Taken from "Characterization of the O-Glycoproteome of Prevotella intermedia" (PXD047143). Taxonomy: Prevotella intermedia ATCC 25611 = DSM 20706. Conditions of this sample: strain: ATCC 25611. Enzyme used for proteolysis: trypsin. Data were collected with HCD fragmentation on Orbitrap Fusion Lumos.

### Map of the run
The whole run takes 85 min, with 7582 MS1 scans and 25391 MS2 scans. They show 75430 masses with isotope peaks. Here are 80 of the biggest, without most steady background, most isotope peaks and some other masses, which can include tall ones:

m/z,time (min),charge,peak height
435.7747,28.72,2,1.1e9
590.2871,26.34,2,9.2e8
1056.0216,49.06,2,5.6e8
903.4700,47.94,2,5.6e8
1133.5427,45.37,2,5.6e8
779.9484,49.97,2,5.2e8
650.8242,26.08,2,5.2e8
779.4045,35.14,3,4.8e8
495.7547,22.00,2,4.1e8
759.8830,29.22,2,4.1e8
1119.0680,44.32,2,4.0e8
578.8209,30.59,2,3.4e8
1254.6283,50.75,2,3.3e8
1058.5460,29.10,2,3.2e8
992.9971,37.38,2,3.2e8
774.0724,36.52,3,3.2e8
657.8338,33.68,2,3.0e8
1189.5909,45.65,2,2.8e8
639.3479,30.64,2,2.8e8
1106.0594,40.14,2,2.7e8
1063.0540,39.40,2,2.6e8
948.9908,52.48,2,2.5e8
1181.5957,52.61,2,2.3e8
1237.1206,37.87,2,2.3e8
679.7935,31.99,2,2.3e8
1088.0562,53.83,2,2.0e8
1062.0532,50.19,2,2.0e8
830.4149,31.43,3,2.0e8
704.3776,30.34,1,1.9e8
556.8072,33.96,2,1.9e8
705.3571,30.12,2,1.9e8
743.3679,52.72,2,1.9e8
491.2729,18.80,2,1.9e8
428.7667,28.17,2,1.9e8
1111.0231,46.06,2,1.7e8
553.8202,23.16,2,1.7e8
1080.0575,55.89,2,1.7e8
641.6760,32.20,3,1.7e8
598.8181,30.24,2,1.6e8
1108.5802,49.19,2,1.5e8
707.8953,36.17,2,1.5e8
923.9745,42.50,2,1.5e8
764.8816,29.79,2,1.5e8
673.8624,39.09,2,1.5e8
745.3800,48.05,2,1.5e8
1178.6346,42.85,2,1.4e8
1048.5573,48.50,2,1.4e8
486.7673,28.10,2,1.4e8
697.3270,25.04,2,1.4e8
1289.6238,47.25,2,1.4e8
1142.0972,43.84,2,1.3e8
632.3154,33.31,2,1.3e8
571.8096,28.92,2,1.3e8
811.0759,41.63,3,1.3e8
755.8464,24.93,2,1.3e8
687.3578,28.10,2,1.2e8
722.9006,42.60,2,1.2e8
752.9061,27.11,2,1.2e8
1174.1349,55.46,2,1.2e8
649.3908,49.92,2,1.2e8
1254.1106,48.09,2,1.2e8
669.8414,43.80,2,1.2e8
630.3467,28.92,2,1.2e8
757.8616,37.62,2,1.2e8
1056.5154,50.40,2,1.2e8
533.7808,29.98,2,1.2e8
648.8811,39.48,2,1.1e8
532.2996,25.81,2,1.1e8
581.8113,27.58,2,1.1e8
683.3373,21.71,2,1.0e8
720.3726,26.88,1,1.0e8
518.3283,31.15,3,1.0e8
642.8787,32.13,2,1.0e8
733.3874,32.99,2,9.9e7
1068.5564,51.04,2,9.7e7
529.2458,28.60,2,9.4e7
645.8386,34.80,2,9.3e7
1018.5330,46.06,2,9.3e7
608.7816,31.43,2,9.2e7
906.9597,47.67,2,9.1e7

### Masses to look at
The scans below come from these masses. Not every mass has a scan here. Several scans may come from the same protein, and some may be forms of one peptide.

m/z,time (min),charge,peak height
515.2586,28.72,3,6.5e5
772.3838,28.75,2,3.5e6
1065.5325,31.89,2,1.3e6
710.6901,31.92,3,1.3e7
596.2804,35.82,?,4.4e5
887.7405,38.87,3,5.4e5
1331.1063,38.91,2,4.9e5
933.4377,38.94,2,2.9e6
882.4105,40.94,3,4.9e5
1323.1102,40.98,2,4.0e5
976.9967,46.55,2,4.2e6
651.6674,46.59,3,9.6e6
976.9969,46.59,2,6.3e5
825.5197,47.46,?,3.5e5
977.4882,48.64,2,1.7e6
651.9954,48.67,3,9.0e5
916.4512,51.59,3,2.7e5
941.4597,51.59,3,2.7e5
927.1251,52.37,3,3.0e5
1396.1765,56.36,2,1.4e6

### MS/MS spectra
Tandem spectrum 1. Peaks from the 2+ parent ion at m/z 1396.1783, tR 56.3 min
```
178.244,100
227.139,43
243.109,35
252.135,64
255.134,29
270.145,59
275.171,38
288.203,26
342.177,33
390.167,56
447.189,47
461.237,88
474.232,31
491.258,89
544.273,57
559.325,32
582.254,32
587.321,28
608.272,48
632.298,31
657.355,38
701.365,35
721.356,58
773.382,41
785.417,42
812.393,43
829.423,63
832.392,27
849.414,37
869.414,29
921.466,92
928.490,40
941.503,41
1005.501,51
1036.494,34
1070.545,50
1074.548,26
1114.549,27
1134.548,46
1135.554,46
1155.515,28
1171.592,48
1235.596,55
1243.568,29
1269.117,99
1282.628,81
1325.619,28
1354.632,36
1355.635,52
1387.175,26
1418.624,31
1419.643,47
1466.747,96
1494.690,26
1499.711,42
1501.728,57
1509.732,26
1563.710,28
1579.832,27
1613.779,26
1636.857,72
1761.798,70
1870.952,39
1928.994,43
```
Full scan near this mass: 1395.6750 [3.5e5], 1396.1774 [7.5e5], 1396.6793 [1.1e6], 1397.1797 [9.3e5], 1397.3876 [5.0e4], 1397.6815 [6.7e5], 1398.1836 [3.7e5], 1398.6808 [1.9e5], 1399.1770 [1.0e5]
Matches:
1. [+26.0157]-EVPYEGYGPHGIAIFVDTLTDNTTR	25%
2. something else	75%
From: Probable transcriptional regulatory protein CLI71_02675 (CLI71_02675, A0A0H5B4E8), if the peptide is right
Peak identities:
```
178.244,100 <?>
227.139,43 <a2+>
243.109,35 <?>
252.135,64 <?>
255.134,29 <b2+>
270.145,59 <?>
275.171,38 <?>
288.203,26 <?>
342.177,33 <?>
390.167,56 <int. PYE>
447.189,47 <int. PYEG>
461.237,88 <?>
474.232,31 <y4-NH3+>
491.258,89 <y4+>
544.273,57 <?>
559.325,32 <?>
582.254,32 <?>
587.321,28 <?>
608.272,48 <?>
632.298,31 <?>
657.355,38 <?>
701.365,35 <?>
721.356,58 <?>
773.382,41 <?>
785.417,42 <?>
812.393,43 <?>
829.423,63 <?>
832.392,27 <?>
849.414,37 <?>
869.414,29 <?>
921.466,92 <y8+>
928.490,40 <?>
941.503,41 <?>
1005.501,51 <?>
1036.494,34 <y9+>
1070.545,50 <?>
1074.548,26 <y20++>
1114.549,27 <?>
1134.548,46 <?>
1135.554,46 <y10+>
1155.515,28 <b10+>
1171.592,48 <?>
1235.596,55 <?>
1243.568,29 <?>
1269.117,99 <y23++>
1282.628,81 <y11+>
1325.619,28 <b12+>
1354.632,36 <?>
1355.635,52 <?>
1387.175,26 <p-H2O++>
1418.624,31 <?>
1419.643,47 <?>
1466.747,96 <y13+>
1494.690,26 <?>
1499.711,42 <?>
1501.728,57 <?>
1509.732,26 <b14+>
1563.710,28 <?>
1579.832,27 <y14+>
1613.779,26 <?>
1636.857,72 <y15+>
1761.798,70 <?>
1870.952,39 <y17+>
1928.994,43 <?>
```

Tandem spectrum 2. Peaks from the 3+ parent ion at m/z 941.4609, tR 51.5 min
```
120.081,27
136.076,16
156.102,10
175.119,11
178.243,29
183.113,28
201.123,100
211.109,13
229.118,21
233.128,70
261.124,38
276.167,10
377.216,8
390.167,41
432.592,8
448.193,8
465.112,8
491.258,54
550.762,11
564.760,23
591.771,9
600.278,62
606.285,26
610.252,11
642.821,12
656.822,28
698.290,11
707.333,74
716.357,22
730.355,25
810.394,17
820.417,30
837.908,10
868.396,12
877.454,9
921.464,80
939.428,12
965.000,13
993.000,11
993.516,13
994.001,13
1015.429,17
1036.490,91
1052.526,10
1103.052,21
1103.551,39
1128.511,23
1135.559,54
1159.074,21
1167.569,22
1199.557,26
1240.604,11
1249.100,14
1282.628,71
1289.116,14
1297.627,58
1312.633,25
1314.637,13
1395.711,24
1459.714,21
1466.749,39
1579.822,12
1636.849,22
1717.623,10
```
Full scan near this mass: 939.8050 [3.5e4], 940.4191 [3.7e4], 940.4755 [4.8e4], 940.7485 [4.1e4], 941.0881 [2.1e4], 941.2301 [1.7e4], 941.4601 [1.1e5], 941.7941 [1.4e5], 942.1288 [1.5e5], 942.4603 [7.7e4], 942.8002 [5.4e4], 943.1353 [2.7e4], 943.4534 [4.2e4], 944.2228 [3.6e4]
Matches:
1. EVPYEGYGPH[+57.0215]GIAIFVDTLTDNTTR	70%
2. something else	30%
From: Probable transcriptional regulatory protein CLI71_02675 (CLI71_02675, A0A0H5B4E8), if the peptide is right
Peak identities:
```
120.081,27 <Imm-F>
136.076,16 <Imm-Y>
156.102,10 <?>
175.119,11 <y1+>
178.243,29 <?>
183.113,28 <?>
201.123,100 <a2+>
211.109,13 <b2-H2O+>
229.118,21 <b2+>
233.128,70 <int. PY-CO>
261.124,38 <int. PY>
276.167,10 <y2+>
377.216,8 <y3+>
390.167,41 <int. PYE>
432.592,8 <?>
448.193,8 <?>
465.112,8 <?>
491.258,54 <y4+>
550.762,11 <?>
564.760,23 <?>
591.771,9 <?>
600.278,62 <?>
606.285,26 <y5+>
610.252,11 <int. PYEGY>
642.821,12 <?>
656.822,28 <?>
698.290,11 <?>
707.333,74 <y6+>
716.357,22 <?>
730.355,25 <?>
810.394,17 <?>
820.417,30 <y7+>
837.908,10 <?>
868.396,12 <?>
877.454,9 <?>
921.464,80 <y8+>
939.428,12 <?>
965.000,13 <?>
993.000,11 <y18++>
993.516,13 <?>
994.001,13 <?>
1015.429,17 <?>
1036.490,91 <y9+>
1052.526,10 <?>
1103.052,21 <y20++>
1103.551,39 <y20++ 13C>
1128.511,23 <?>
1135.559,54 <y10+>
1159.074,21 <?>
1167.569,22 <y21++>
1199.557,26 <?>
1240.604,11 <?>
1249.100,14 <y22++>
1282.628,71 <y11+>
1289.116,14 <y23-NH3++>
1297.627,58 <y23++>
1312.633,25 <?>
1314.637,13 <?>
1395.711,24 <y12+>
1459.714,21 <?>
1466.749,39 <y13+>
1579.822,12 <y14+>
1636.849,22 <y15+>
1717.623,10 <?>
```

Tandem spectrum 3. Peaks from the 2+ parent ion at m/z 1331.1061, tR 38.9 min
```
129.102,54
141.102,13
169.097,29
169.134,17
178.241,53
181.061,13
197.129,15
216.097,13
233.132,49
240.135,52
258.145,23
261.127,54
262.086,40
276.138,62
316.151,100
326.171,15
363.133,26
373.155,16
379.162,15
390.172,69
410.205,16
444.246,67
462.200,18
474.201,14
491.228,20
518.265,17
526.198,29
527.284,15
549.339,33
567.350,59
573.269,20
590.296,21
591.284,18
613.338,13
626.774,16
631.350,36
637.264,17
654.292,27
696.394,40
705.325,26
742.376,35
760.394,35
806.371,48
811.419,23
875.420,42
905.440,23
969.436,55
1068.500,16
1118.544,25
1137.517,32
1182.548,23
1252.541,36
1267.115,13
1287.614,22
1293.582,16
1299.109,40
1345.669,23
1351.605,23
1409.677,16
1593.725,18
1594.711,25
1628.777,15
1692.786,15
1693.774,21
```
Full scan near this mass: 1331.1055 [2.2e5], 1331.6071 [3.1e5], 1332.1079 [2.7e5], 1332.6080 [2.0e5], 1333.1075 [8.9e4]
Matches:
1. M[+15.9949]IEKLEDFDDVQNVYTNM[+15.9949]KPAE	99%
From: Probable transcriptional regulatory protein CLI71_02675 (CLI71_02675, A0A0H5B4E8)
Peak identities:
```
129.102,54 <?>
141.102,13 <int. PA-CO>
169.097,29 <int. PA>
169.134,17 <?>
178.241,53 <?>
181.061,13 <?>
197.129,15 <b2-CH4SO+>
216.097,13 <int. TN>
233.132,49 <a2+>
240.135,52 <int. EK-H2O>
258.145,23 <int. EK>
261.127,54 <b2+>
262.086,40 <int. NM[+15.9949]>
276.138,62 <int. M[+15.9949]K>
316.151,100 <y3+>
326.171,15 <b3-CH4SO+>
363.133,26 <int. TNM[+15.9949]>
373.155,16 <?>
379.162,15 <int. YTN>
390.172,69 <b3+>
410.205,16 <?>
444.246,67 <y4+>
462.200,18 <?>
474.201,14 <?>
491.228,20 <int. TNM[+15.9949]K>
518.265,17 <b4+>
526.198,29 <int. YTNM[+15.9949]>
527.284,15 <y5-CH4SO+>
549.339,33 <?>
567.350,59 <b5-CH4SO+>
573.269,20 <y5-H2O+>
590.296,21 <?>
591.284,18 <y5+>
613.338,13 <b5-H2O+>
626.774,16 <?>
631.350,36 <b5+>
637.264,17 <?>
654.292,27 <?>
696.394,40 <b6-CH4SO+>
705.325,26 <y6+>
742.376,35 <b6-H2O+>
760.394,35 <b6+>
806.371,48 <y7+>
811.419,23 <b7-CH4SO+>
875.420,42 <b7+>
905.440,23 <y8-CH4SO+>
969.436,55 <y8+>
1068.500,16 <y9+>
1118.544,25 <y10-CH4SO+>
1137.517,32 <b9+>
1182.548,23 <y10+>
1252.541,36 <b10+>
1267.115,13 <?>
1287.614,22 <b11-CH4SO+>
1293.582,16 <y11-NH3+>
1299.109,40 <p-CH4SO++>
1345.669,23 <y12-CH4SO+>
1351.605,23 <b11+>
1409.677,16 <y12+>
1593.725,18 <b13+>
1594.711,25 <?>
1628.777,15 <b14-CH4SO+>
1692.786,15 <b14+>
1693.774,21 <?>
```

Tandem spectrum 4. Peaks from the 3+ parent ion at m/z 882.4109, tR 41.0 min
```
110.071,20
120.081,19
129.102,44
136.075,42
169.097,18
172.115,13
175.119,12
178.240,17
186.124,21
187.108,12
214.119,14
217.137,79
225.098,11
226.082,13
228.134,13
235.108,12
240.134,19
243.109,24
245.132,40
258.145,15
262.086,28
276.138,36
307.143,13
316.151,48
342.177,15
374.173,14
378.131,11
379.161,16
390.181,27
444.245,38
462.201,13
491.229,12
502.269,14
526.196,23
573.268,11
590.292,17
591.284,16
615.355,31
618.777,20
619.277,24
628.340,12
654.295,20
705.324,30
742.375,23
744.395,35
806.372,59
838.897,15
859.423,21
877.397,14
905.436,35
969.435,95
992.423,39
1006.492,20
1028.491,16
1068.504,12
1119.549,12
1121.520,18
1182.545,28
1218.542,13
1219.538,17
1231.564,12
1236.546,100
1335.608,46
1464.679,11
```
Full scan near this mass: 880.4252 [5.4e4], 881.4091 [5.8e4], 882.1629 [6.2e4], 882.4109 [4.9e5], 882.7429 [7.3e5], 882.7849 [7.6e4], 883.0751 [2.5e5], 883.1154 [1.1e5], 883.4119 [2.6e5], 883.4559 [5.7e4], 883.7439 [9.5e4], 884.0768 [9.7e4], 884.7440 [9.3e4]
Against scan 3, this peptide measures about 15.99 Da lighter. Recurring here: scan 3's y3+, y4+, y5+, y6+, y7+, y8+, y9+ and y10+. Shifted by that mass: scan 3's b4+ to 502.269, b5+ to 615.355, b6+ to 744.395, b7+ to 859.423, b9+ to 1121.520.
Matches:
1. MIEKLEDFDDVQNVYTNM[+15.9949]KPAE	99%
From: Probable transcriptional regulatory protein CLI71_02675 (CLI71_02675, A0A0H5B4E8)
Peak identities:
```
110.071,20 <?>
120.081,19 <Imm-F>
129.102,44 <?>
136.075,42 <Imm-Y>
169.097,18 <int. PA>
172.115,13 <?>
175.119,12 <?>
178.240,17 <?>
186.124,21 <int. NV-CO>
187.108,12 <?>
214.119,14 <int. NV>
217.137,79 <a2+>
225.098,11 <?>
226.082,13 <?>
228.134,13 <int. VQ>
235.108,12 <?>
240.134,19 <int. EK-H2O>
243.109,24 <int. QN>
245.132,40 <b2+>
258.145,15 <int. EK>
262.086,28 <int. NM[+15.9949]>
276.138,36 <int. M[+15.9949]K>
307.143,13 <?>
316.151,48 <y3+>
342.177,15 <int. VQN>
374.173,14 <b3+>
378.131,11 <int. DFD>
379.161,16 <int. YTN>
390.181,27 <int. NM[+15.9949]K>
444.245,38 <y4+>
462.201,13 <?>
491.229,12 <int. TNM[+15.9949]K>
502.269,14 <b4+>
526.196,23 <int. YTNM[+15.9949]>
573.268,11 <y5-H2O+>
590.292,17 <?>
591.284,16 <y5+>
615.355,31 <b5+>
618.777,20 <b10++>
619.277,24 <b10++ 13C>
628.340,12 <?>
654.295,20 <?>
705.324,30 <y6+>
742.375,23 <y7-CH4SO+>
744.395,35 <b6+>
806.372,59 <y7+>
838.897,15 <b14++>
859.423,21 <b7+>
877.397,14 <?>
905.436,35 <y8-CH4SO+>
969.435,95 <y8+>
992.423,39 <?>
1006.492,20 <b8+>
1028.491,16 <?>
1068.504,12 <y9+>
1119.549,12 <?>
1121.520,18 <b9+>
1182.545,28 <y10+>
1218.542,13 <b10-H2O+>
1219.538,17 <b10-H2O+ 13C>
1231.564,12 <?>
1236.546,100 <b10+>
1335.608,46 <b11+>
1464.679,11 <?>
```

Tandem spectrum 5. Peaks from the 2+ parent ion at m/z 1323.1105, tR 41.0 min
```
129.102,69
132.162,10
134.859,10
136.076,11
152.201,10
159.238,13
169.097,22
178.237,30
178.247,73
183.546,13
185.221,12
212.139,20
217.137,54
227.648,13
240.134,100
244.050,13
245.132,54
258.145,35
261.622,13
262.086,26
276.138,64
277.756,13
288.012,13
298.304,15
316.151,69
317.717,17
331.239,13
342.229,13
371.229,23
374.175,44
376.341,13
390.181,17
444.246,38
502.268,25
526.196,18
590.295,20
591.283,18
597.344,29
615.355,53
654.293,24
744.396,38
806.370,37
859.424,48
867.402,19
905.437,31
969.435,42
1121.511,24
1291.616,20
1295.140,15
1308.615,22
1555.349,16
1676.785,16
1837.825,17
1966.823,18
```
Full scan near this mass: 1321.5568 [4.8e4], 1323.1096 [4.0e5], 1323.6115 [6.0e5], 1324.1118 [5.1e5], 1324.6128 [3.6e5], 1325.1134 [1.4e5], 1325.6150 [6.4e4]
The same neutral mass as scan 4, at another charge and at about the same time. The peaks in common include that scan's b6+, b7+, b9+, y3+, y4+, y5+, y7+ and y8+.
Matches:
1. MIEKLEDFDDVQNVYTNM[+15.9949]KPAE	99%
From: Probable transcriptional regulatory protein CLI71_02675 (CLI71_02675, A0A0H5B4E8)
Peak identities:
```
129.102,69 <?>
132.162,10 <?>
134.859,10 <?>
136.076,11 <Imm-Y>
152.201,10 <?>
159.238,13 <?>
169.097,22 <?>
178.237,30 <?>
178.247,73 <?>
183.546,13 <?>
185.221,12 <?>
212.139,20 <?>
217.137,54 <a2+>
227.648,13 <?>
240.134,100 <?>
244.050,13 <?>
245.132,54 <b2+>
258.145,35 <?>
261.622,13 <?>
262.086,26 <?>
276.138,64 <?>
277.756,13 <?>
288.012,13 <?>
298.304,15 <?>
316.151,69 <y3+>
317.717,17 <?>
331.239,13 <?>
342.229,13 <?>
371.229,23 <int. IEK>
374.175,44 <b3+>
376.341,13 <?>
390.181,17 <int. NM[+15.9949]K>
444.246,38 <y4+>
502.268,25 <b4+>
526.196,18 <int. YTNM[+15.9949]>
590.295,20 <?>
591.283,18 <y5+>
597.344,29 <b5-H2O+>
615.355,53 <b5+>
654.293,24 <?>
744.396,38 <b6+>
806.370,37 <y7+>
859.424,48 <b7+>
867.402,19 <?>
905.437,31 <y8-CH4SO+>
969.435,42 <y8+>
1121.511,24 <b9+>
1291.616,20 <?>
1295.140,15 <?>
1308.615,22 <?>
1555.349,16 <?>
1676.785,16 <b14+>
1837.825,17 <y16-CH4SO+>
1966.823,18 <?>
```

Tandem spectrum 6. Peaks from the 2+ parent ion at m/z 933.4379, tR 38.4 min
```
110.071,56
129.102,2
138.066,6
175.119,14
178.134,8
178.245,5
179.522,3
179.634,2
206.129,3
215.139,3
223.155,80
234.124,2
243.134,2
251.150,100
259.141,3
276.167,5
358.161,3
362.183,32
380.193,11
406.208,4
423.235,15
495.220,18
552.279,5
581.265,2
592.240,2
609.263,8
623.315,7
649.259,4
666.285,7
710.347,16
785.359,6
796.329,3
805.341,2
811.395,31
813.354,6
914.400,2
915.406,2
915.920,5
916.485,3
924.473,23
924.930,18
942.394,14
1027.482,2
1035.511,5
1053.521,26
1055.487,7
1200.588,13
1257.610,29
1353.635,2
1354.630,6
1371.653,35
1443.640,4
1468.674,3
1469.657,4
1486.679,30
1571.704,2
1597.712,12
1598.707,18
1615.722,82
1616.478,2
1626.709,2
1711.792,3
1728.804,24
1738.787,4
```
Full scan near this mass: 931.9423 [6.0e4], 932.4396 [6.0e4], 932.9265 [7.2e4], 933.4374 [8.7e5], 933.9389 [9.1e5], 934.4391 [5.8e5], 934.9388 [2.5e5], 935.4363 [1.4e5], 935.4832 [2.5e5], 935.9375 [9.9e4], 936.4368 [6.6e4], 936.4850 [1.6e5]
Matches:
1. HLEDNGFEITSAEFTR	99%
From: Probable transcriptional regulatory protein CLI71_02675 (CLI71_02675, A0A0H5B4E8)
Peak identities:
```
110.071,56 <Imm-H>
129.102,2 <?>
138.066,6 <?>
175.119,14 <y1+>
178.134,8 <?>
178.245,5 <?>
179.522,3 <?>
179.634,2 <?>
206.129,3 <?>
215.139,3 <int. IT>
223.155,80 <a2+>
234.124,2 <?>
243.134,2 <int. LE>
251.150,100 <b2+>
259.141,3 <y2-NH3+>
276.167,5 <y2+>
358.161,3 <int. LED>
362.183,32 <b3-H2O+>
380.193,11 <b3+>
406.208,4 <y3-NH3+>
423.235,15 <y3+>
495.220,18 <b4+>
552.279,5 <y4+>
581.265,2 <a5+>
592.240,2 <b5-NH3+>
609.263,8 <b5+>
623.315,7 <y5+>
649.259,4 <b6-NH3+>
666.285,7 <b6+>
710.347,16 <y6+>
785.359,6 <a7+>
796.329,3 <b7-NH3+>
805.341,2 <?>
811.395,31 <y7+>
813.354,6 <b7+>
914.400,2 <a8+>
915.406,2 <a8+ 13C>
915.920,5 <?>
916.485,3 <?>
924.473,23 <y8+>
924.930,18 <p-NH3++>
942.394,14 <b8+>
1027.482,2 <a9+>
1035.511,5 <y9-H2O+>
1053.521,26 <y9+>
1055.487,7 <b9+>
1200.588,13 <y10+>
1257.610,29 <y11+>
1353.635,2 <y12-H2O+>
1354.630,6 <y12-NH3+>
1371.653,35 <y12+>
1443.640,4 <b13+>
1468.674,3 <y13-H2O+>
1469.657,4 <y13-NH3+>
1486.679,30 <y13+>
1571.704,2 <?>
1597.712,12 <y14-H2O+>
1598.707,18 <y14-NH3+>
1615.722,82 <y14+>
1616.478,2 <?>
1626.709,2 <?>
1711.792,3 <y15-NH3+>
1728.804,24 <y15+>
1738.787,4 <?>
```

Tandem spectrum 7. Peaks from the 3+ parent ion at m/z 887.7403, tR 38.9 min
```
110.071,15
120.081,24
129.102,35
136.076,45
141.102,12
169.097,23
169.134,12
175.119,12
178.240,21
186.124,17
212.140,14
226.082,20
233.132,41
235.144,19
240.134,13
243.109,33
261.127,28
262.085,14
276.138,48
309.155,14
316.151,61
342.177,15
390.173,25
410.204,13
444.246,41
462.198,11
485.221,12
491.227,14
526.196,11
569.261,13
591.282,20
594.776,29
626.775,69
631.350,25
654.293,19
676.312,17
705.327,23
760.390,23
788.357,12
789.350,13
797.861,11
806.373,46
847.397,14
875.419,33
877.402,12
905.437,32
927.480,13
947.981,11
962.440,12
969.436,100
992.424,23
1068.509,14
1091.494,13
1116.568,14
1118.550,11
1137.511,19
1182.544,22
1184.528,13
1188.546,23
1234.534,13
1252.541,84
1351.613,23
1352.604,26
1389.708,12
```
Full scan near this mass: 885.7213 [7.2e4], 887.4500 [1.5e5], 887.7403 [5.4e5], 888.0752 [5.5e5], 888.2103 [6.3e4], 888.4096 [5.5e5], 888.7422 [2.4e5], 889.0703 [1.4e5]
Same neutral mass as scan 3, at another charge and at about the same time. The peaks in common include scan 3's y3+, y4+, y5+, y6+, y7+, y8+, y9+ and y10+.
Matches:
1. M[+15.9949]IEKLEDFDDVQNVYTNM[+15.9949]KPAE	99%
From: Probable transcriptional regulatory protein CLI71_02675 (CLI71_02675, A0A0H5B4E8)
Peak identities:
```
110.071,15 <?>
120.081,24 <Imm-F>
129.102,35 <?>
136.076,45 <Imm-Y>
141.102,12 <int. PA-CO>
169.097,23 <int. PA>
169.134,12 <?>
175.119,12 <?>
178.240,21 <?>
186.124,17 <?>
212.140,14 <?>
226.082,20 <?>
233.132,41 <a2+>
235.144,19 <?>
240.134,13 <?>
243.109,33 <int. QN>
261.127,28 <b2+>
262.085,14 <int. NM[+15.9949]>
276.138,48 <int. M[+15.9949]K>
309.155,14 <?>
316.151,61 <y3+>
342.177,15 <int. VQN>
390.173,25 <b3+>
410.204,13 <?>
444.246,41 <y4+>
462.198,11 <?>
485.221,12 <y8++>
491.227,14 <int. TNM[+15.9949]K>
526.196,11 <int. YTNM[+15.9949]>
569.261,13 <b9++>
591.282,20 <y5+>
594.776,29 <?>
626.775,69 <b10++>
631.350,25 <b5+>
654.293,19 <?>
676.312,17 <b11++>
705.327,23 <y6+>
760.390,23 <b6+>
788.357,12 <y7-H2O+>
789.350,13 <y7-NH3+>
797.861,11 <?>
806.373,46 <y7+>
847.397,14 <?>
875.419,33 <b7+>
877.402,12 <?>
905.437,32 <y8-CH4SO+>
927.480,13 <?>
947.981,11 <?>
962.440,12 <?>
969.436,100 <y8+>
992.424,23 <?>
1068.509,14 <y9+>
1091.494,13 <?>
1116.568,14 <?>
1118.550,11 <y10-CH4SO+>
1137.511,19 <b9+>
1182.544,22 <y10+>
1184.528,13 <?>
1188.546,23 <b10-CH4SO+>
1234.534,13 <b10-H2O+>
1252.541,84 <b10+>
1351.613,23 <b11+>
1352.604,26 <?>
1389.708,12 <?>
```

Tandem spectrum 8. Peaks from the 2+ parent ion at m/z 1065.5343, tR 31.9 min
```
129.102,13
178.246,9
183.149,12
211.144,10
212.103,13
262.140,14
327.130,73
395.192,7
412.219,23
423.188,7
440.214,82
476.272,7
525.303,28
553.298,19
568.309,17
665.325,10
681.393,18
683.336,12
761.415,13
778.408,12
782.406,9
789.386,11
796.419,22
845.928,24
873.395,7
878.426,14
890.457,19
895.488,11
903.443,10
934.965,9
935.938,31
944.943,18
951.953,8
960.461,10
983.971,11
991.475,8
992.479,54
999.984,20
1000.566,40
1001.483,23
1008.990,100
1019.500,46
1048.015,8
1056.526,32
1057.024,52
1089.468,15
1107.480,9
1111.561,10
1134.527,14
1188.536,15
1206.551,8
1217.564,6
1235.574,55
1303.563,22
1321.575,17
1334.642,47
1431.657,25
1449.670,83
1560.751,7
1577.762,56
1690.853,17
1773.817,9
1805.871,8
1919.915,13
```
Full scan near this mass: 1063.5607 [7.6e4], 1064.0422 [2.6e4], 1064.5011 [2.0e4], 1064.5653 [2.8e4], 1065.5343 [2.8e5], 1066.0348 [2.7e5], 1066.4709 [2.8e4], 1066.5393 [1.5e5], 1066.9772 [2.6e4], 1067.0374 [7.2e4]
Matches:
1. IPNDLKDVTDEERETIDK	99%
From: Probable transcriptional regulatory protein CLI71_02675 (CLI71_02675, A0A0H5B4E8)
Peak identities:
```
129.102,13 <y1-H2O+>
178.246,9 <?>
183.149,12 <a2+>
211.144,10 <b2+>
212.103,13 <int. PN>
262.140,14 <y2+>
327.130,73 <int. PND>
395.192,7 <?>
412.219,23 <a4+>
423.188,7 <b4-NH3+>
440.214,82 <b4+>
476.272,7 <y4+>
525.303,28 <a5+>
553.298,19 <b5+>
568.309,17 <int. PNDLK>
665.325,10 <?>
681.393,18 <b6+>
683.336,12 <int. PNDLKD>
761.415,13 <y6+>
778.408,12 <b7-H2O+>
782.406,9 <?>
789.386,11 <y13++>
796.419,22 <b7+>
845.928,24 <y14++>
873.395,7 <?>
878.426,14 <b15++>
890.457,19 <y7+>
895.488,11 <b8+>
903.443,10 <y15++>
934.965,9 <b16++>
935.938,31 <?>
944.943,18 <?>
951.953,8 <y16-NH3++>
960.461,10 <y16++>
983.971,11 <b17-NH3++>
991.475,8 <?>
992.479,54 <b17++>
999.984,20 <y17-H2O++>
1000.566,40 <?>
1001.483,23 <y8-H2O+>
1008.990,100 <y17++>
1019.500,46 <y8+>
1048.015,8 <?>
1056.526,32 <p-H2O++>
1057.024,52 <p-NH3++>
1089.468,15 <?>
1107.480,9 <?>
1111.561,10 <b10+>
1134.527,14 <y9+>
1188.536,15 <?>
1206.551,8 <?>
1217.564,6 <y10-H2O+>
1235.574,55 <y10+>
1303.563,22 <?>
1321.575,17 <?>
1334.642,47 <y11+>
1431.657,25 <y12-H2O+>
1449.670,83 <y12+>
1560.751,7 <y13-NH3+>
1577.762,56 <y13+>
1690.853,17 <y14+>
1773.817,9 <?>
1805.871,8 <y15+>
1919.915,13 <y16+>
```

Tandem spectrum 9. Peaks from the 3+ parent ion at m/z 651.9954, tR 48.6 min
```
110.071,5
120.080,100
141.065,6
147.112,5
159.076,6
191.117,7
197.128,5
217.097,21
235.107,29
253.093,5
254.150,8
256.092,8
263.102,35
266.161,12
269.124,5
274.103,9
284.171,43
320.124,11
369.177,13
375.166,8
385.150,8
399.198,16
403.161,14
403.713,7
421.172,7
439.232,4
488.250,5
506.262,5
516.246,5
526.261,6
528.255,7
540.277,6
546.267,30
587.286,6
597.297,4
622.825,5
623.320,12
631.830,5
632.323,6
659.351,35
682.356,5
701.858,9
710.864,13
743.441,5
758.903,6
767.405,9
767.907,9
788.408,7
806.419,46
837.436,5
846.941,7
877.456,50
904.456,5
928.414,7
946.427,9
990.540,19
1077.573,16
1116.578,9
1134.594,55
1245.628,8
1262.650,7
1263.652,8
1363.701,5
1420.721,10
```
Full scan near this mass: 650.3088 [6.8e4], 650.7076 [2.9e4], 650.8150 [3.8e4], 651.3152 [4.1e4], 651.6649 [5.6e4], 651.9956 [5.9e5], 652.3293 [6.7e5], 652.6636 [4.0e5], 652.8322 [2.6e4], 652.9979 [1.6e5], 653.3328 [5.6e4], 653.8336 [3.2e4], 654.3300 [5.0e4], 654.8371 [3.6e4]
Matches:
1. FN[+0.9840]GTLGTQGSLAFLFDHK	98%
From: Probable transcriptional regulatory protein CLI71_02675 (CLI71_02675, A0A0H5B4E8)
Peak identities:
```
110.071,5 <Imm-H>
120.080,100 <Imm-F>
141.065,6 <int. GT-H2O>
147.112,5 <y1+>
159.076,6 <int. GT>
191.117,7 <?>
197.128,5 <?>
217.097,21 <?>
235.107,29 <a2+>
253.093,5 <int. DH>
254.150,8 <?>
256.092,8 <int. N[+0.9840]GT-H2O>
263.102,35 <b2+>
266.161,12 <y2-H2O+>
269.124,5 <?>
274.103,9 <int. N[+0.9840]GT>
284.171,43 <y2+>
320.124,11 <b3+>
369.177,13 <?>
375.166,8 <?>
385.150,8 <?>
399.198,16 <y3+>
403.161,14 <b4-H2O+>
403.713,7 <y6++>
421.172,7 <b4+>
439.232,4 <y7++>
488.250,5 <?>
506.262,5 <?>
516.246,5 <b5-H2O+>
526.261,6 <?>
528.255,7 <y4-H2O+>
540.277,6 <?>
546.267,30 <y4+>
587.286,6 <?>
597.297,4 <?>
622.825,5 <y11-H2O++>
623.320,12 <y11-NH3++>
631.830,5 <y11++>
632.323,6 <?>
659.351,35 <y5+>
682.356,5 <y12++>
701.858,9 <y13-H2O++>
710.864,13 <y13++>
743.441,5 <?>
758.903,6 <?>
767.405,9 <y14++>
767.907,9 <y14++ 13C>
788.408,7 <y6-H2O+>
806.419,46 <y6+>
837.436,5 <y16-H2O++>
846.941,7 <?>
877.456,50 <y7+>
904.456,5 <?>
928.414,7 <?>
946.427,9 <b10-H2O+>
990.540,19 <y8+>
1077.573,16 <y9+>
1116.578,9 <y10-H2O+>
1134.594,55 <y10+>
1245.628,8 <y11-NH3+>
1262.650,7 <y11+>
1263.652,8 <y11+ 13C>
1363.701,5 <y12+>
1420.721,10 <y13+>
```

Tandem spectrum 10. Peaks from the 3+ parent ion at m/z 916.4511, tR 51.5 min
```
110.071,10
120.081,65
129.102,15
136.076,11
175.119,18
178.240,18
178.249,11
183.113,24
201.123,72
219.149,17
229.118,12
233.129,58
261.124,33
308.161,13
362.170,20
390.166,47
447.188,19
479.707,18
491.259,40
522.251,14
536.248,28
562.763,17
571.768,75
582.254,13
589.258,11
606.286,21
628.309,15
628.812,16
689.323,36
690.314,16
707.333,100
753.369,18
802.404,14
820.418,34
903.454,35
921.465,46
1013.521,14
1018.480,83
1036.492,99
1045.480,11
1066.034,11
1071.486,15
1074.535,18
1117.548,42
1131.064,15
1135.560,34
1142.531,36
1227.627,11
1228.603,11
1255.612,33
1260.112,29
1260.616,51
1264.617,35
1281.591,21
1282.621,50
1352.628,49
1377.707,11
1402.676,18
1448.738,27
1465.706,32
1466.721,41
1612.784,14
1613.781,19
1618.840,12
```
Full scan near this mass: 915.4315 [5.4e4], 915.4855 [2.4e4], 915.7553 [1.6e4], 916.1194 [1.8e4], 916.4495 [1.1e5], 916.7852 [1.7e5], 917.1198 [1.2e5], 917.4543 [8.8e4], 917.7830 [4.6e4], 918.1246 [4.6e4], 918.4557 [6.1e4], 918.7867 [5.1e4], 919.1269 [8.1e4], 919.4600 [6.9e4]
Matches:
1. EVPYEGYGPHGIAIFVD[-18.0106]TLTDNTTR	55%
2. EVPYE[-18.0106]GYGPHGIAIFVDTLTDNTTR	25%
3. something else	20%
From: Probable transcriptional regulatory protein CLI71_02675 (CLI71_02675, A0A0H5B4E8), if the peptide is right
Peak identities, taking the likeliest candidate:
```
110.071,10 <Imm-H>
120.081,65 <Imm-F>
129.102,15 <?>
136.076,11 <Imm-Y>
175.119,18 <y1+>
178.240,18 <?>
178.249,11 <?>
183.113,24 <?>
201.123,72 <a2+>
219.149,17 <?>
229.118,12 <b2+>
233.129,58 <int. PY-CO>
261.124,33 <int. PY>
308.161,13 <b3-H2O+>
362.170,20 <?>
390.166,47 <int. PYE>
447.188,19 <int. PYEG>
479.707,18 <?>
491.259,40 <y4+>
522.251,14 <?>
536.248,28 <?>
562.763,17 <?>
571.768,75 <?>
582.254,13 <?>
589.258,11 <y5-NH3+>
606.286,21 <y5+>
628.309,15 <?>
628.812,16 <?>
689.323,36 <y6-H2O+>
690.314,16 <?>
707.333,100 <y6+>
753.369,18 <?>
802.404,14 <y7-H2O+>
820.418,34 <y7+>
903.454,35 <y8-H2O+>
921.465,46 <y8+>
1013.521,14 <?>
1018.480,83 <y9+>
1036.492,99 <?>
1045.480,11 <?>
1066.034,11 <?>
1071.486,15 <?>
1074.535,18 <?>
1117.548,42 <y10+>
1131.064,15 <?>
1135.560,34 <?>
1142.531,36 <?>
1227.627,11 <?>
1228.603,11 <?>
1255.612,33 <?>
1260.112,29 <y23++>
1260.616,51 <y23++ 13C>
1264.617,35 <y11+>
1281.591,21 <b12-H2O+>
1282.621,50 <?>
1352.628,49 <b13-H2O+>
1377.707,11 <y12+>
1402.676,18 <?>
1448.738,27 <y13+>
1465.706,32 <b14-H2O+>
1466.721,41 <b14-H2O+ 13C>
1612.784,14 <b15-H2O+>
1613.781,19 <b15-H2O+ 13C>
1618.840,12 <y15+>
```

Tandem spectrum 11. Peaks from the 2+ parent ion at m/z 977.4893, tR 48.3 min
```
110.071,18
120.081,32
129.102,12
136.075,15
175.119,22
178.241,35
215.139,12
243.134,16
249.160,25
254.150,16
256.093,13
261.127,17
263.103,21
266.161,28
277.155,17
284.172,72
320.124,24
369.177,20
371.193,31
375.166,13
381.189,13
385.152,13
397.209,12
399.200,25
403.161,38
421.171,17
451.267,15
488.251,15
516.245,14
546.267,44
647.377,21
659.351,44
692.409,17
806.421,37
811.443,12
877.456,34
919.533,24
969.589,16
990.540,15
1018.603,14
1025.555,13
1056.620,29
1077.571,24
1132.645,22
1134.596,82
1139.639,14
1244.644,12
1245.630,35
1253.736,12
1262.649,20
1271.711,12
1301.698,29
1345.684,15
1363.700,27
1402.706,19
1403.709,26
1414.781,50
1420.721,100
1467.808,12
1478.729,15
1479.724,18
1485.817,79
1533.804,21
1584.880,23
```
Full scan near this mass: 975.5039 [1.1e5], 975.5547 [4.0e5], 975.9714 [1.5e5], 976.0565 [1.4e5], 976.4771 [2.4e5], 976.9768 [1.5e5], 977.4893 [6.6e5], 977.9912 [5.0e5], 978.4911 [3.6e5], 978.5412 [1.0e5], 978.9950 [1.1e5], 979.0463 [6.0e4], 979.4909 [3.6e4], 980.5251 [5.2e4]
Same neutral mass as scan 9, at another charge and at about the same time. Recurring here: scan 9's y6+, y7+, y8+, y9+, y10+, y11+, y12+ and y13+.
Matches:
1. FN[+0.9840]GTLGTQGSLAFLFDHK	98%
From: Probable transcriptional regulatory protein CLI71_02675 (CLI71_02675, A0A0H5B4E8)
Peak identities:
```
110.071,18 <Imm-H>
120.081,32 <Imm-F>
129.102,12 <y1-H2O+>
136.075,15 <?>
175.119,22 <?>
178.241,35 <?>
215.139,12 <int. TL>
243.134,16 <?>
249.160,25 <?>
254.150,16 <?>
256.093,13 <?>
261.127,17 <?>
263.103,21 <b2+>
266.161,28 <y2-H2O+>
277.155,17 <?>
284.172,72 <y2+>
320.124,24 <b3+>
369.177,20 <?>
371.193,31 <?>
375.166,13 <?>
381.189,13 <y3-H2O+>
385.152,13 <?>
397.209,12 <?>
399.200,25 <y3+>
403.161,38 <b4-H2O+>
421.171,17 <b4+>
451.267,15 <?>
488.251,15 <?>
516.245,14 <b5-H2O+>
546.267,44 <y4+>
647.377,21 <?>
659.351,44 <y5+>
692.409,17 <?>
806.421,37 <y6+>
811.443,12 <?>
877.456,34 <y7+>
919.533,24 <?>
969.589,16 <?>
990.540,15 <y8+>
1018.603,14 <?>
1025.555,13 <?>
1056.620,29 <?>
1077.571,24 <y9+>
1132.645,22 <?>
1134.596,82 <y10+>
1139.639,14 <?>
1244.644,12 <y11-H2O+>
1245.630,35 <y11-NH3+>
1253.736,12 <?>
1262.649,20 <y11+>
1271.711,12 <?>
1301.698,29 <?>
1345.684,15 <y12-H2O+>
1363.700,27 <y12+>
1402.706,19 <y13-H2O+>
1403.709,26 <y13-H2O+ 13C>
1414.781,50 <?>
1420.721,100 <y13+>
1467.808,12 <?>
1478.729,15 <?>
1479.724,18 <?>
1485.817,79 <?>
1533.804,21 <y14+>
1584.880,23 <?>
```

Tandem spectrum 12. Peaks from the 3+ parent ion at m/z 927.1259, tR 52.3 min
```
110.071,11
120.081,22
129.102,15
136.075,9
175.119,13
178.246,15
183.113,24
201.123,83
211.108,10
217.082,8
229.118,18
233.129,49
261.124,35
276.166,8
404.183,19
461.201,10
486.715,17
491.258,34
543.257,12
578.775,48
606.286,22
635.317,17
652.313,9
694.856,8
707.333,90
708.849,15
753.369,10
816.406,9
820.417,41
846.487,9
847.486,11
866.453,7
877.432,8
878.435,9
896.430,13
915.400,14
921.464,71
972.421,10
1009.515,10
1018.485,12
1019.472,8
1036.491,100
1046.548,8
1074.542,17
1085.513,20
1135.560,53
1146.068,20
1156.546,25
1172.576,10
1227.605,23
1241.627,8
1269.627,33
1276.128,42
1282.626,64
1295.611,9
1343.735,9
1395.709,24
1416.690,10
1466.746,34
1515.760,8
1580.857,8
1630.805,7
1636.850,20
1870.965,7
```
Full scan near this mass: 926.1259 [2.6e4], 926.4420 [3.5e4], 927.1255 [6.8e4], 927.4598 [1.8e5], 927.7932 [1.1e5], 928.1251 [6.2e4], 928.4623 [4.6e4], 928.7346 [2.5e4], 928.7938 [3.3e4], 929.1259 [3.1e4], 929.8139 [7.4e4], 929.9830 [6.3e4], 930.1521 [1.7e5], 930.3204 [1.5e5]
Matches:
1. EVPYE[+14.0157]GYGPHGIAIFVDTLTDNTTR	90%
From: Probable transcriptional regulatory protein CLI71_02675 (CLI71_02675, A0A0H5B4E8)
Peak identities:
```
110.071,11 <Imm-H>
120.081,22 <Imm-F>
129.102,15 <?>
136.075,9 <Imm-Y>
175.119,13 <y1+>
178.246,15 <?>
183.113,24 <?>
201.123,83 <a2+>
211.108,10 <b2-H2O+>
217.082,8 <int. DT>
229.118,18 <b2+>
233.129,49 <int. PY-CO>
261.124,35 <int. PY>
276.166,8 <y2+>
404.183,19 <int. PYE[+14.0157]>
461.201,10 <int. PYE[+14.0157]G>
486.715,17 <?>
491.258,34 <y4+>
543.257,12 <?>
578.775,48 <?>
606.286,22 <y5+>
635.317,17 <?>
652.313,9 <?>
694.856,8 <?>
707.333,90 <y6+>
708.849,15 <?>
753.369,10 <?>
816.406,9 <?>
820.417,41 <y7+>
846.487,9 <?>
847.486,11 <?>
866.453,7 <?>
877.432,8 <?>
878.435,9 <?>
896.430,13 <?>
915.400,14 <?>
921.464,71 <y8+>
972.421,10 <?>
1009.515,10 <?>
1018.485,12 <y9-H2O+>
1019.472,8 <y9-NH3+>
1036.491,100 <y9+>
1046.548,8 <?>
1074.542,17 <y20++>
1085.513,20 <?>
1135.560,53 <y10+>
1146.068,20 <y21++>
1156.546,25 <?>
1172.576,10 <?>
1227.605,23 <y22++>
1241.627,8 <?>
1269.627,33 <?>
1276.128,42 <y23++>
1282.626,64 <y11+>
1295.611,9 <b12-H2O+>
1343.735,9 <?>
1395.709,24 <y12+>
1416.690,10 <?>
1466.746,34 <y13+>
1515.760,8 <?>
1580.857,8 <?>
1630.805,7 <?>
1636.850,20 <y15+>
1870.965,7 <y17+>
```

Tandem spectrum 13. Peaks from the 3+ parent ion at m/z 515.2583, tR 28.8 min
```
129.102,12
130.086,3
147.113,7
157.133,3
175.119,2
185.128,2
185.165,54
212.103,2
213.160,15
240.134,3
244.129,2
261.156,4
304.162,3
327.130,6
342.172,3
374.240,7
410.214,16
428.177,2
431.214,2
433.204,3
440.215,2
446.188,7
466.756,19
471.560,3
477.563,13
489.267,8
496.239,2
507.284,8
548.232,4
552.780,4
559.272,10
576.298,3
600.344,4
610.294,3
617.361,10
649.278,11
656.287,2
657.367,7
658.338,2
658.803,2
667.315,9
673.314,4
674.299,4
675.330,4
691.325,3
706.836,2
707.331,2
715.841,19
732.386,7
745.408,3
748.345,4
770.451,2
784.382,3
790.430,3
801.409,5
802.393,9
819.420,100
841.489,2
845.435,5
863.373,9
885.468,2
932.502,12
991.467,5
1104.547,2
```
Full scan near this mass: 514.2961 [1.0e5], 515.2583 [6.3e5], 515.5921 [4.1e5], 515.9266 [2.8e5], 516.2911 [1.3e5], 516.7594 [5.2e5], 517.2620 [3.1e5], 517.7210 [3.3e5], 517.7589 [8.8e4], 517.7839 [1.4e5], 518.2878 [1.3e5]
Against scan 8, this peptide measures about 586.30 Da lighter. Shared peaks include that scan's b4+. Moved by the same mass: scan 8's y6+ to 175.119 (y1+ here), y7+ to 304.162 (y2+ here), y8+ to 433.204 (y3+ here), y9+ to 548.232 (y4+ here), y10+ to 649.278 (y5+ here).
Matches:
1. IPNDLKDVTDEER	99%
From: Probable transcriptional regulatory protein CLI71_02675 (CLI71_02675, A0A0H5B4E8)
Peak identities:
```
129.102,12 <?>
130.086,3 <?>
147.113,7 <?>
157.133,3 <?>
175.119,2 <y1+>
185.128,2 <?>
185.165,54 <?>
212.103,2 <?>
213.160,15 <?>
240.134,3 <?>
244.129,2 <?>
261.156,4 <?>
304.162,3 <y2+>
327.130,6 <?>
342.172,3 <?>
374.240,7 <?>
410.214,16 <?>
428.177,2 <?>
431.214,2 <?>
433.204,3 <y3+>
440.215,2 <b4+>
446.188,7 <?>
466.756,19 <?>
471.560,3 <?>
477.563,13 <y12+++>
489.267,8 <?>
496.239,2 <y8++>
507.284,8 <?>
548.232,4 <y4+>
552.780,4 <y9++>
559.272,10 <?>
576.298,3 <?>
600.344,4 <?>
610.294,3 <y10++>
617.361,10 <?>
649.278,11 <y5+>
656.287,2 <?>
657.367,7 <?>
658.338,2 <?>
658.803,2 <y11-NH3++>
667.315,9 <y11++>
673.314,4 <?>
674.299,4 <?>
675.330,4 <?>
691.325,3 <?>
706.836,2 <y12-H2O++>
707.331,2 <y12-NH3++>
715.841,19 <y12++>
732.386,7 <?>
745.408,3 <?>
748.345,4 <y6+>
770.451,2 <?>
784.382,3 <?>
790.430,3 <?>
801.409,5 <?>
802.393,9 <?>
819.420,100 <?>
841.489,2 <?>
845.435,5 <?>
863.373,9 <y7+>
885.468,2 <?>
932.502,12 <?>
991.467,5 <y8+>
1104.547,2 <y9+>
```

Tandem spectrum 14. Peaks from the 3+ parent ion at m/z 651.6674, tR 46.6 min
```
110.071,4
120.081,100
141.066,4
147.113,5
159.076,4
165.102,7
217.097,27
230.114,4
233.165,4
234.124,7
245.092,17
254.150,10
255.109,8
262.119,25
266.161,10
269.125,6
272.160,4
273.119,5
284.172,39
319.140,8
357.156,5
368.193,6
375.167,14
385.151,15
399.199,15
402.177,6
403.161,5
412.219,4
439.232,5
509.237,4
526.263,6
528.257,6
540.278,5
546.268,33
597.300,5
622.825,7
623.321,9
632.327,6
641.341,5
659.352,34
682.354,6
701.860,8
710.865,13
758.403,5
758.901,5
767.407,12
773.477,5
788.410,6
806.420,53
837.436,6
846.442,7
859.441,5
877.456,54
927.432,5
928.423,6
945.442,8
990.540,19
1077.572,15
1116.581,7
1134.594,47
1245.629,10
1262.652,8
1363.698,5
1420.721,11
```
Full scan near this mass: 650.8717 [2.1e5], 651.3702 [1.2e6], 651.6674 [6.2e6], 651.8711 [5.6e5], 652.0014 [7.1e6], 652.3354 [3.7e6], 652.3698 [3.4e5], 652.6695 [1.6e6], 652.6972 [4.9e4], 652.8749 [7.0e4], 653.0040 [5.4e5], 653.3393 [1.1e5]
Against scan 11, this peptide measures about 0.98 Da lighter. The peaks in common include that scan's y6+, y7+, y8+, y9+, y10+, y11+, y12+ and y13+. Shifted by that mass: that scan's b2+ to 262.119, b3+ to 319.140.
Matches:
1. FNGTLGTQGSLAFLFDHK	99%
From: Probable transcriptional regulatory protein CLI71_02675 (CLI71_02675, A0A0H5B4E8)
Peak identities:
```
110.071,4 <Imm-H>
120.081,100 <Imm-F>
141.066,4 <int. GT-H2O>
147.113,5 <y1+>
159.076,4 <int. GT>
165.102,7 <?>
217.097,27 <?>
230.114,4 <int. TQ>
233.165,4 <?>
234.124,7 <a2+>
245.092,17 <b2-NH3+>
254.150,10 <int. GTL-H2O>
255.109,8 <int. NGT-H2O>
262.119,25 <b2+>
266.161,10 <y2-H2O+>
269.125,6 <?>
272.160,4 <int. GTL>
273.119,5 <int. NGT>
284.172,39 <y2+>
319.140,8 <b3+>
357.156,5 <?>
368.193,6 <?>
375.167,14 <?>
385.151,15 <?>
399.199,15 <y3+>
402.177,6 <b4-H2O+>
403.161,5 <b4-NH3+>
412.219,4 <?>
439.232,5 <y7++>
509.237,4 <?>
526.263,6 <?>
528.257,6 <y4-H2O+>
540.278,5 <?>
546.268,33 <y4+>
597.300,5 <?>
622.825,7 <y11-H2O++>
623.321,9 <y11-NH3++>
632.327,6 <?>
641.341,5 <y5-H2O+>
659.352,34 <y5+>
682.354,6 <y12++>
701.860,8 <y13-H2O++>
710.865,13 <y13++>
758.403,5 <y14-H2O++>
758.901,5 <y14-H2O++ 13C>
767.407,12 <y14++>
773.477,5 <?>
788.410,6 <y6-H2O+>
806.420,53 <y6+>
837.436,6 <y16-H2O++>
846.442,7 <y16++>
859.441,5 <y7-H2O+>
877.456,54 <y7+>
927.432,5 <?>
928.423,6 <?>
945.442,8 <b10-H2O+>
990.540,19 <y8+>
1077.572,15 <y9+>
1116.581,7 <y10-H2O+>
1134.594,47 <y10+>
1245.629,10 <y11-NH3+>
1262.652,8 <y11+>
1363.698,5 <y12+>
1420.721,11 <y13+>
```

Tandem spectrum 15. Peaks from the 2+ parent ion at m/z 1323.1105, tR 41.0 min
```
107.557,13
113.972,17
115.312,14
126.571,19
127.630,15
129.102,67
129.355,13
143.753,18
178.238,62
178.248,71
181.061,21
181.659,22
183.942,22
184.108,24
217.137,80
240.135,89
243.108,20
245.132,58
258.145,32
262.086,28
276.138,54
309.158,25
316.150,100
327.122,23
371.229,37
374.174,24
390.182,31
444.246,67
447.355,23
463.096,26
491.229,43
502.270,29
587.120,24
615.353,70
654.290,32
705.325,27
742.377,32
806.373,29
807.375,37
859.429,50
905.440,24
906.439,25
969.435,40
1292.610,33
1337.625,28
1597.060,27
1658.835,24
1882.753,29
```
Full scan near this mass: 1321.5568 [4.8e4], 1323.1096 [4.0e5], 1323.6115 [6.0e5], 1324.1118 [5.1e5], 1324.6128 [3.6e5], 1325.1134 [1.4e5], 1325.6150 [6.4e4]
The same precursor as scan 5 and at about the same time. Shared peaks include that scan's b3+, b4+, b5+, b7+, y3+, y4+, y7+ and y8+.
Matches:
1. MIEKLEDFDDVQNVYTNM[+15.9949]KPAE	90%
From: Probable transcriptional regulatory protein CLI71_02675 (CLI71_02675, A0A0H5B4E8)
Peak identities:
```
107.557,13 <?>
113.972,17 <?>
115.312,14 <?>
126.571,19 <?>
127.630,15 <?>
129.102,67 <?>
129.355,13 <?>
143.753,18 <?>
178.238,62 <?>
178.248,71 <?>
181.061,21 <?>
181.659,22 <?>
183.942,22 <?>
184.108,24 <?>
217.137,80 <a2+>
240.135,89 <?>
243.108,20 <?>
245.132,58 <b2+>
258.145,32 <?>
262.086,28 <?>
276.138,54 <?>
309.158,25 <?>
316.150,100 <y3+>
327.122,23 <?>
371.229,37 <int. IEK>
374.174,24 <b3+>
390.182,31 <int. NM[+15.9949]K>
444.246,67 <y4+>
447.355,23 <?>
463.096,26 <?>
491.229,43 <int. TNM[+15.9949]K>
502.270,29 <b4+>
587.120,24 <?>
615.353,70 <b5+>
654.290,32 <?>
705.325,27 <y6+>
742.377,32 <y7-CH4SO+>
806.373,29 <y7+>
807.375,37 <?>
859.429,50 <b7+>
905.440,24 <y8-CH4SO+>
906.439,25 <y8-CH4SO+ 13C>
969.435,40 <y8+>
1292.610,33 <?>
1337.625,28 <?>
1597.060,27 <?>
1658.835,24 <?>
1882.753,29 <?>
```

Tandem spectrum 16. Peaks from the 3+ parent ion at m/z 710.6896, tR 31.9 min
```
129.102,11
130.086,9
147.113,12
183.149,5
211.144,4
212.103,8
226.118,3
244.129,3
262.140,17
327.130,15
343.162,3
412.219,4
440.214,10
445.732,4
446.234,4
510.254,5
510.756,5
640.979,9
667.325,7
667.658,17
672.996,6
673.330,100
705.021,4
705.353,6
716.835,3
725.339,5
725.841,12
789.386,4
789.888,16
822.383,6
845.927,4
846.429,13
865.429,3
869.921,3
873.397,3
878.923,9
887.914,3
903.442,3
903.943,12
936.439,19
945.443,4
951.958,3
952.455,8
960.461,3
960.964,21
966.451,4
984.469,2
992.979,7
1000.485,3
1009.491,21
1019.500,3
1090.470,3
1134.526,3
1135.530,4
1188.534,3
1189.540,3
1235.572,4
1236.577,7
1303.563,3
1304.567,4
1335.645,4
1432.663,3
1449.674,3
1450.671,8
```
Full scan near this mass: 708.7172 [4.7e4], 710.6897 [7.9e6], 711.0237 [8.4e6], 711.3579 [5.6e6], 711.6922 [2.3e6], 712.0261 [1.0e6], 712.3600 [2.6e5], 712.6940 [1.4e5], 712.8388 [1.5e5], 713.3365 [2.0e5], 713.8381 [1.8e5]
Same neutral mass as scan 8, in a different charge state and at about the same time. Shared peaks include scan 8's y8+, y9+, y10+, y12+, y13++, y14++, y15++ and y16++.
Matches:
1. IPNDLKDVTDEERETIDK	99%
From: Probable transcriptional regulatory protein CLI71_02675 (CLI71_02675, A0A0H5B4E8)
Peak identities:
```
129.102,11 <y1-H2O+>
130.086,9 <y1-NH3+>
147.113,12 <y1+>
183.149,5 <a2+>
211.144,4 <b2+>
212.103,8 <?>
226.118,3 <?>
244.129,3 <y2-H2O+>
262.140,17 <y2+>
327.130,15 <int. PND>
343.162,3 <int. NDL>
412.219,4 <a4+>
440.214,10 <b4+>
445.732,4 <y7++>
446.234,4 <y7++ 13C>
510.254,5 <y8++>
510.756,5 <y8++ 13C>
640.979,9 <?>
667.325,7 <?>
667.658,17 <?>
672.996,6 <y17+++>
673.330,100 <?>
705.021,4 <p-NH3+++>
705.353,6 <p-NH3+++ 13C>
716.835,3 <?>
725.339,5 <y12++>
725.841,12 <?>
789.386,4 <y13++>
789.888,16 <?>
822.383,6 <?>
845.927,4 <y14++>
846.429,13 <?>
865.429,3 <?>
869.921,3 <?>
873.397,3 <?>
878.923,9 <?>
887.914,3 <?>
903.442,3 <y15++>
903.943,12 <?>
936.439,19 <?>
945.443,4 <?>
951.958,3 <y16-NH3++>
952.455,8 <?>
960.461,3 <y16++>
960.964,21 <?>
966.451,4 <?>
984.469,2 <?>
992.979,7 <?>
1000.485,3 <y17-NH3++>
1009.491,21 <?>
1019.500,3 <y8+>
1090.470,3 <?>
1134.526,3 <y9+>
1135.530,4 <?>
1188.534,3 <?>
1189.540,3 <?>
1235.572,4 <y10+>
1236.577,7 <?>
1303.563,3 <?>
1304.567,4 <?>
1335.645,4 <?>
1432.663,3 <?>
1449.674,3 <y12+>
1450.671,8 <?>
```

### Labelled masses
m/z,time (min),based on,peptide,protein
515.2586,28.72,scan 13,IPNDLKDVTDEER,Probable transcriptional regulatory protein CLI71_02675 (A0A0H5B4E8)
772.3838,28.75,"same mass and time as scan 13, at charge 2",IPNDLKDVTDEER,Probable transcriptional regulatory protein CLI71_02675 (A0A0H5B4E8)
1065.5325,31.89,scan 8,IPNDLKDVTDEERETIDK,Probable transcriptional regulatory protein CLI71_02675 (A0A0H5B4E8)
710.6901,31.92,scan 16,IPNDLKDVTDEERETIDK,Probable transcriptional regulatory protein CLI71_02675 (A0A0H5B4E8)
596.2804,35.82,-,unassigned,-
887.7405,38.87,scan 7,M[+15.9949]IEKLEDFDDVQNVYTNM[+15.9949]KPAE,Probable transcriptional regulatory protein CLI71_02675 (A0A0H5B4E8)
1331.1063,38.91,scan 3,M[+15.9949]IEKLEDFDDVQNVYTNM[+15.9949]KPAE,Probable transcriptional regulatory protein CLI71_02675 (A0A0H5B4E8)
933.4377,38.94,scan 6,HLEDNGFEITSAEFTR,Probable transcriptional regulatory protein CLI71_02675 (A0A0H5B4E8)
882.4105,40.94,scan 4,MIEKLEDFDDVQNVYTNM[+15.9949]KPAE,Probable transcriptional regulatory protein CLI71_02675 (A0A0H5B4E8)
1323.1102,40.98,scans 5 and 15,MIEKLEDFDDVQNVYTNM[+15.9949]KPAE,Probable transcriptional regulatory protein CLI71_02675 (A0A0H5B4E8)
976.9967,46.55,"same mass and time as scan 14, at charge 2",FNGTLGTQGSLAFLFDHK,Probable transcriptional regulatory protein CLI71_02675 (A0A0H5B4E8)
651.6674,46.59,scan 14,FNGTLGTQGSLAFLFDHK,Probable transcriptional regulatory protein CLI71_02675 (A0A0H5B4E8)
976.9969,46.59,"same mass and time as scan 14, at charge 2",FNGTLGTQGSLAFLFDHK,Probable transcriptional regulatory protein CLI71_02675 (A0A0H5B4E8)
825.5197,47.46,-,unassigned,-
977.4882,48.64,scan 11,FN[+0.9840]GTLGTQGSLAFLFDHK,Probable transcriptional regulatory protein CLI71_02675 (A0A0H5B4E8)
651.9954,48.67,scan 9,FN[+0.9840]GTLGTQGSLAFLFDHK,Probable transcriptional regulatory protein CLI71_02675 (A0A0H5B4E8)
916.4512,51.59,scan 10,EVPYEGYGPHGIAIFVD[-18.0106]TLTDNTTR (uncertain),"Probable transcriptional regulatory protein CLI71_02675 (A0A0H5B4E8), if the peptide is right"
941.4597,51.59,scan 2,EVPYEGYGPH[+57.0215]GIAIFVDTLTDNTTR (uncertain),"Probable transcriptional regulatory protein CLI71_02675 (A0A0H5B4E8), if the peptide is right"
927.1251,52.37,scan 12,EVPYE[+14.0157]GYGPHGIAIFVDTLTDNTTR,Probable transcriptional regulatory protein CLI71_02675 (A0A0H5B4E8)
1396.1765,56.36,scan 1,[+26.0157]-EVPYEGYGPHGIAIFVDTLTDNTTR (only a guess),"Probable transcriptional regulatory protein CLI71_02675 (A0A0H5B4E8), if the peptide is right"

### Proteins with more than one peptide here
- Scans 3, 4, 5, 6, 7, 8, 9, 11, 12, 13, 14, 15 and 16: 6 peptides of Probable transcriptional regulatory protein CLI71_02675 (CLI71_02675, A0A0H5B4E8). These scans cover residues 81-105, 117-134 and 187-242 of its 242 residues. Scans 1, 2 and 10 may belong here too.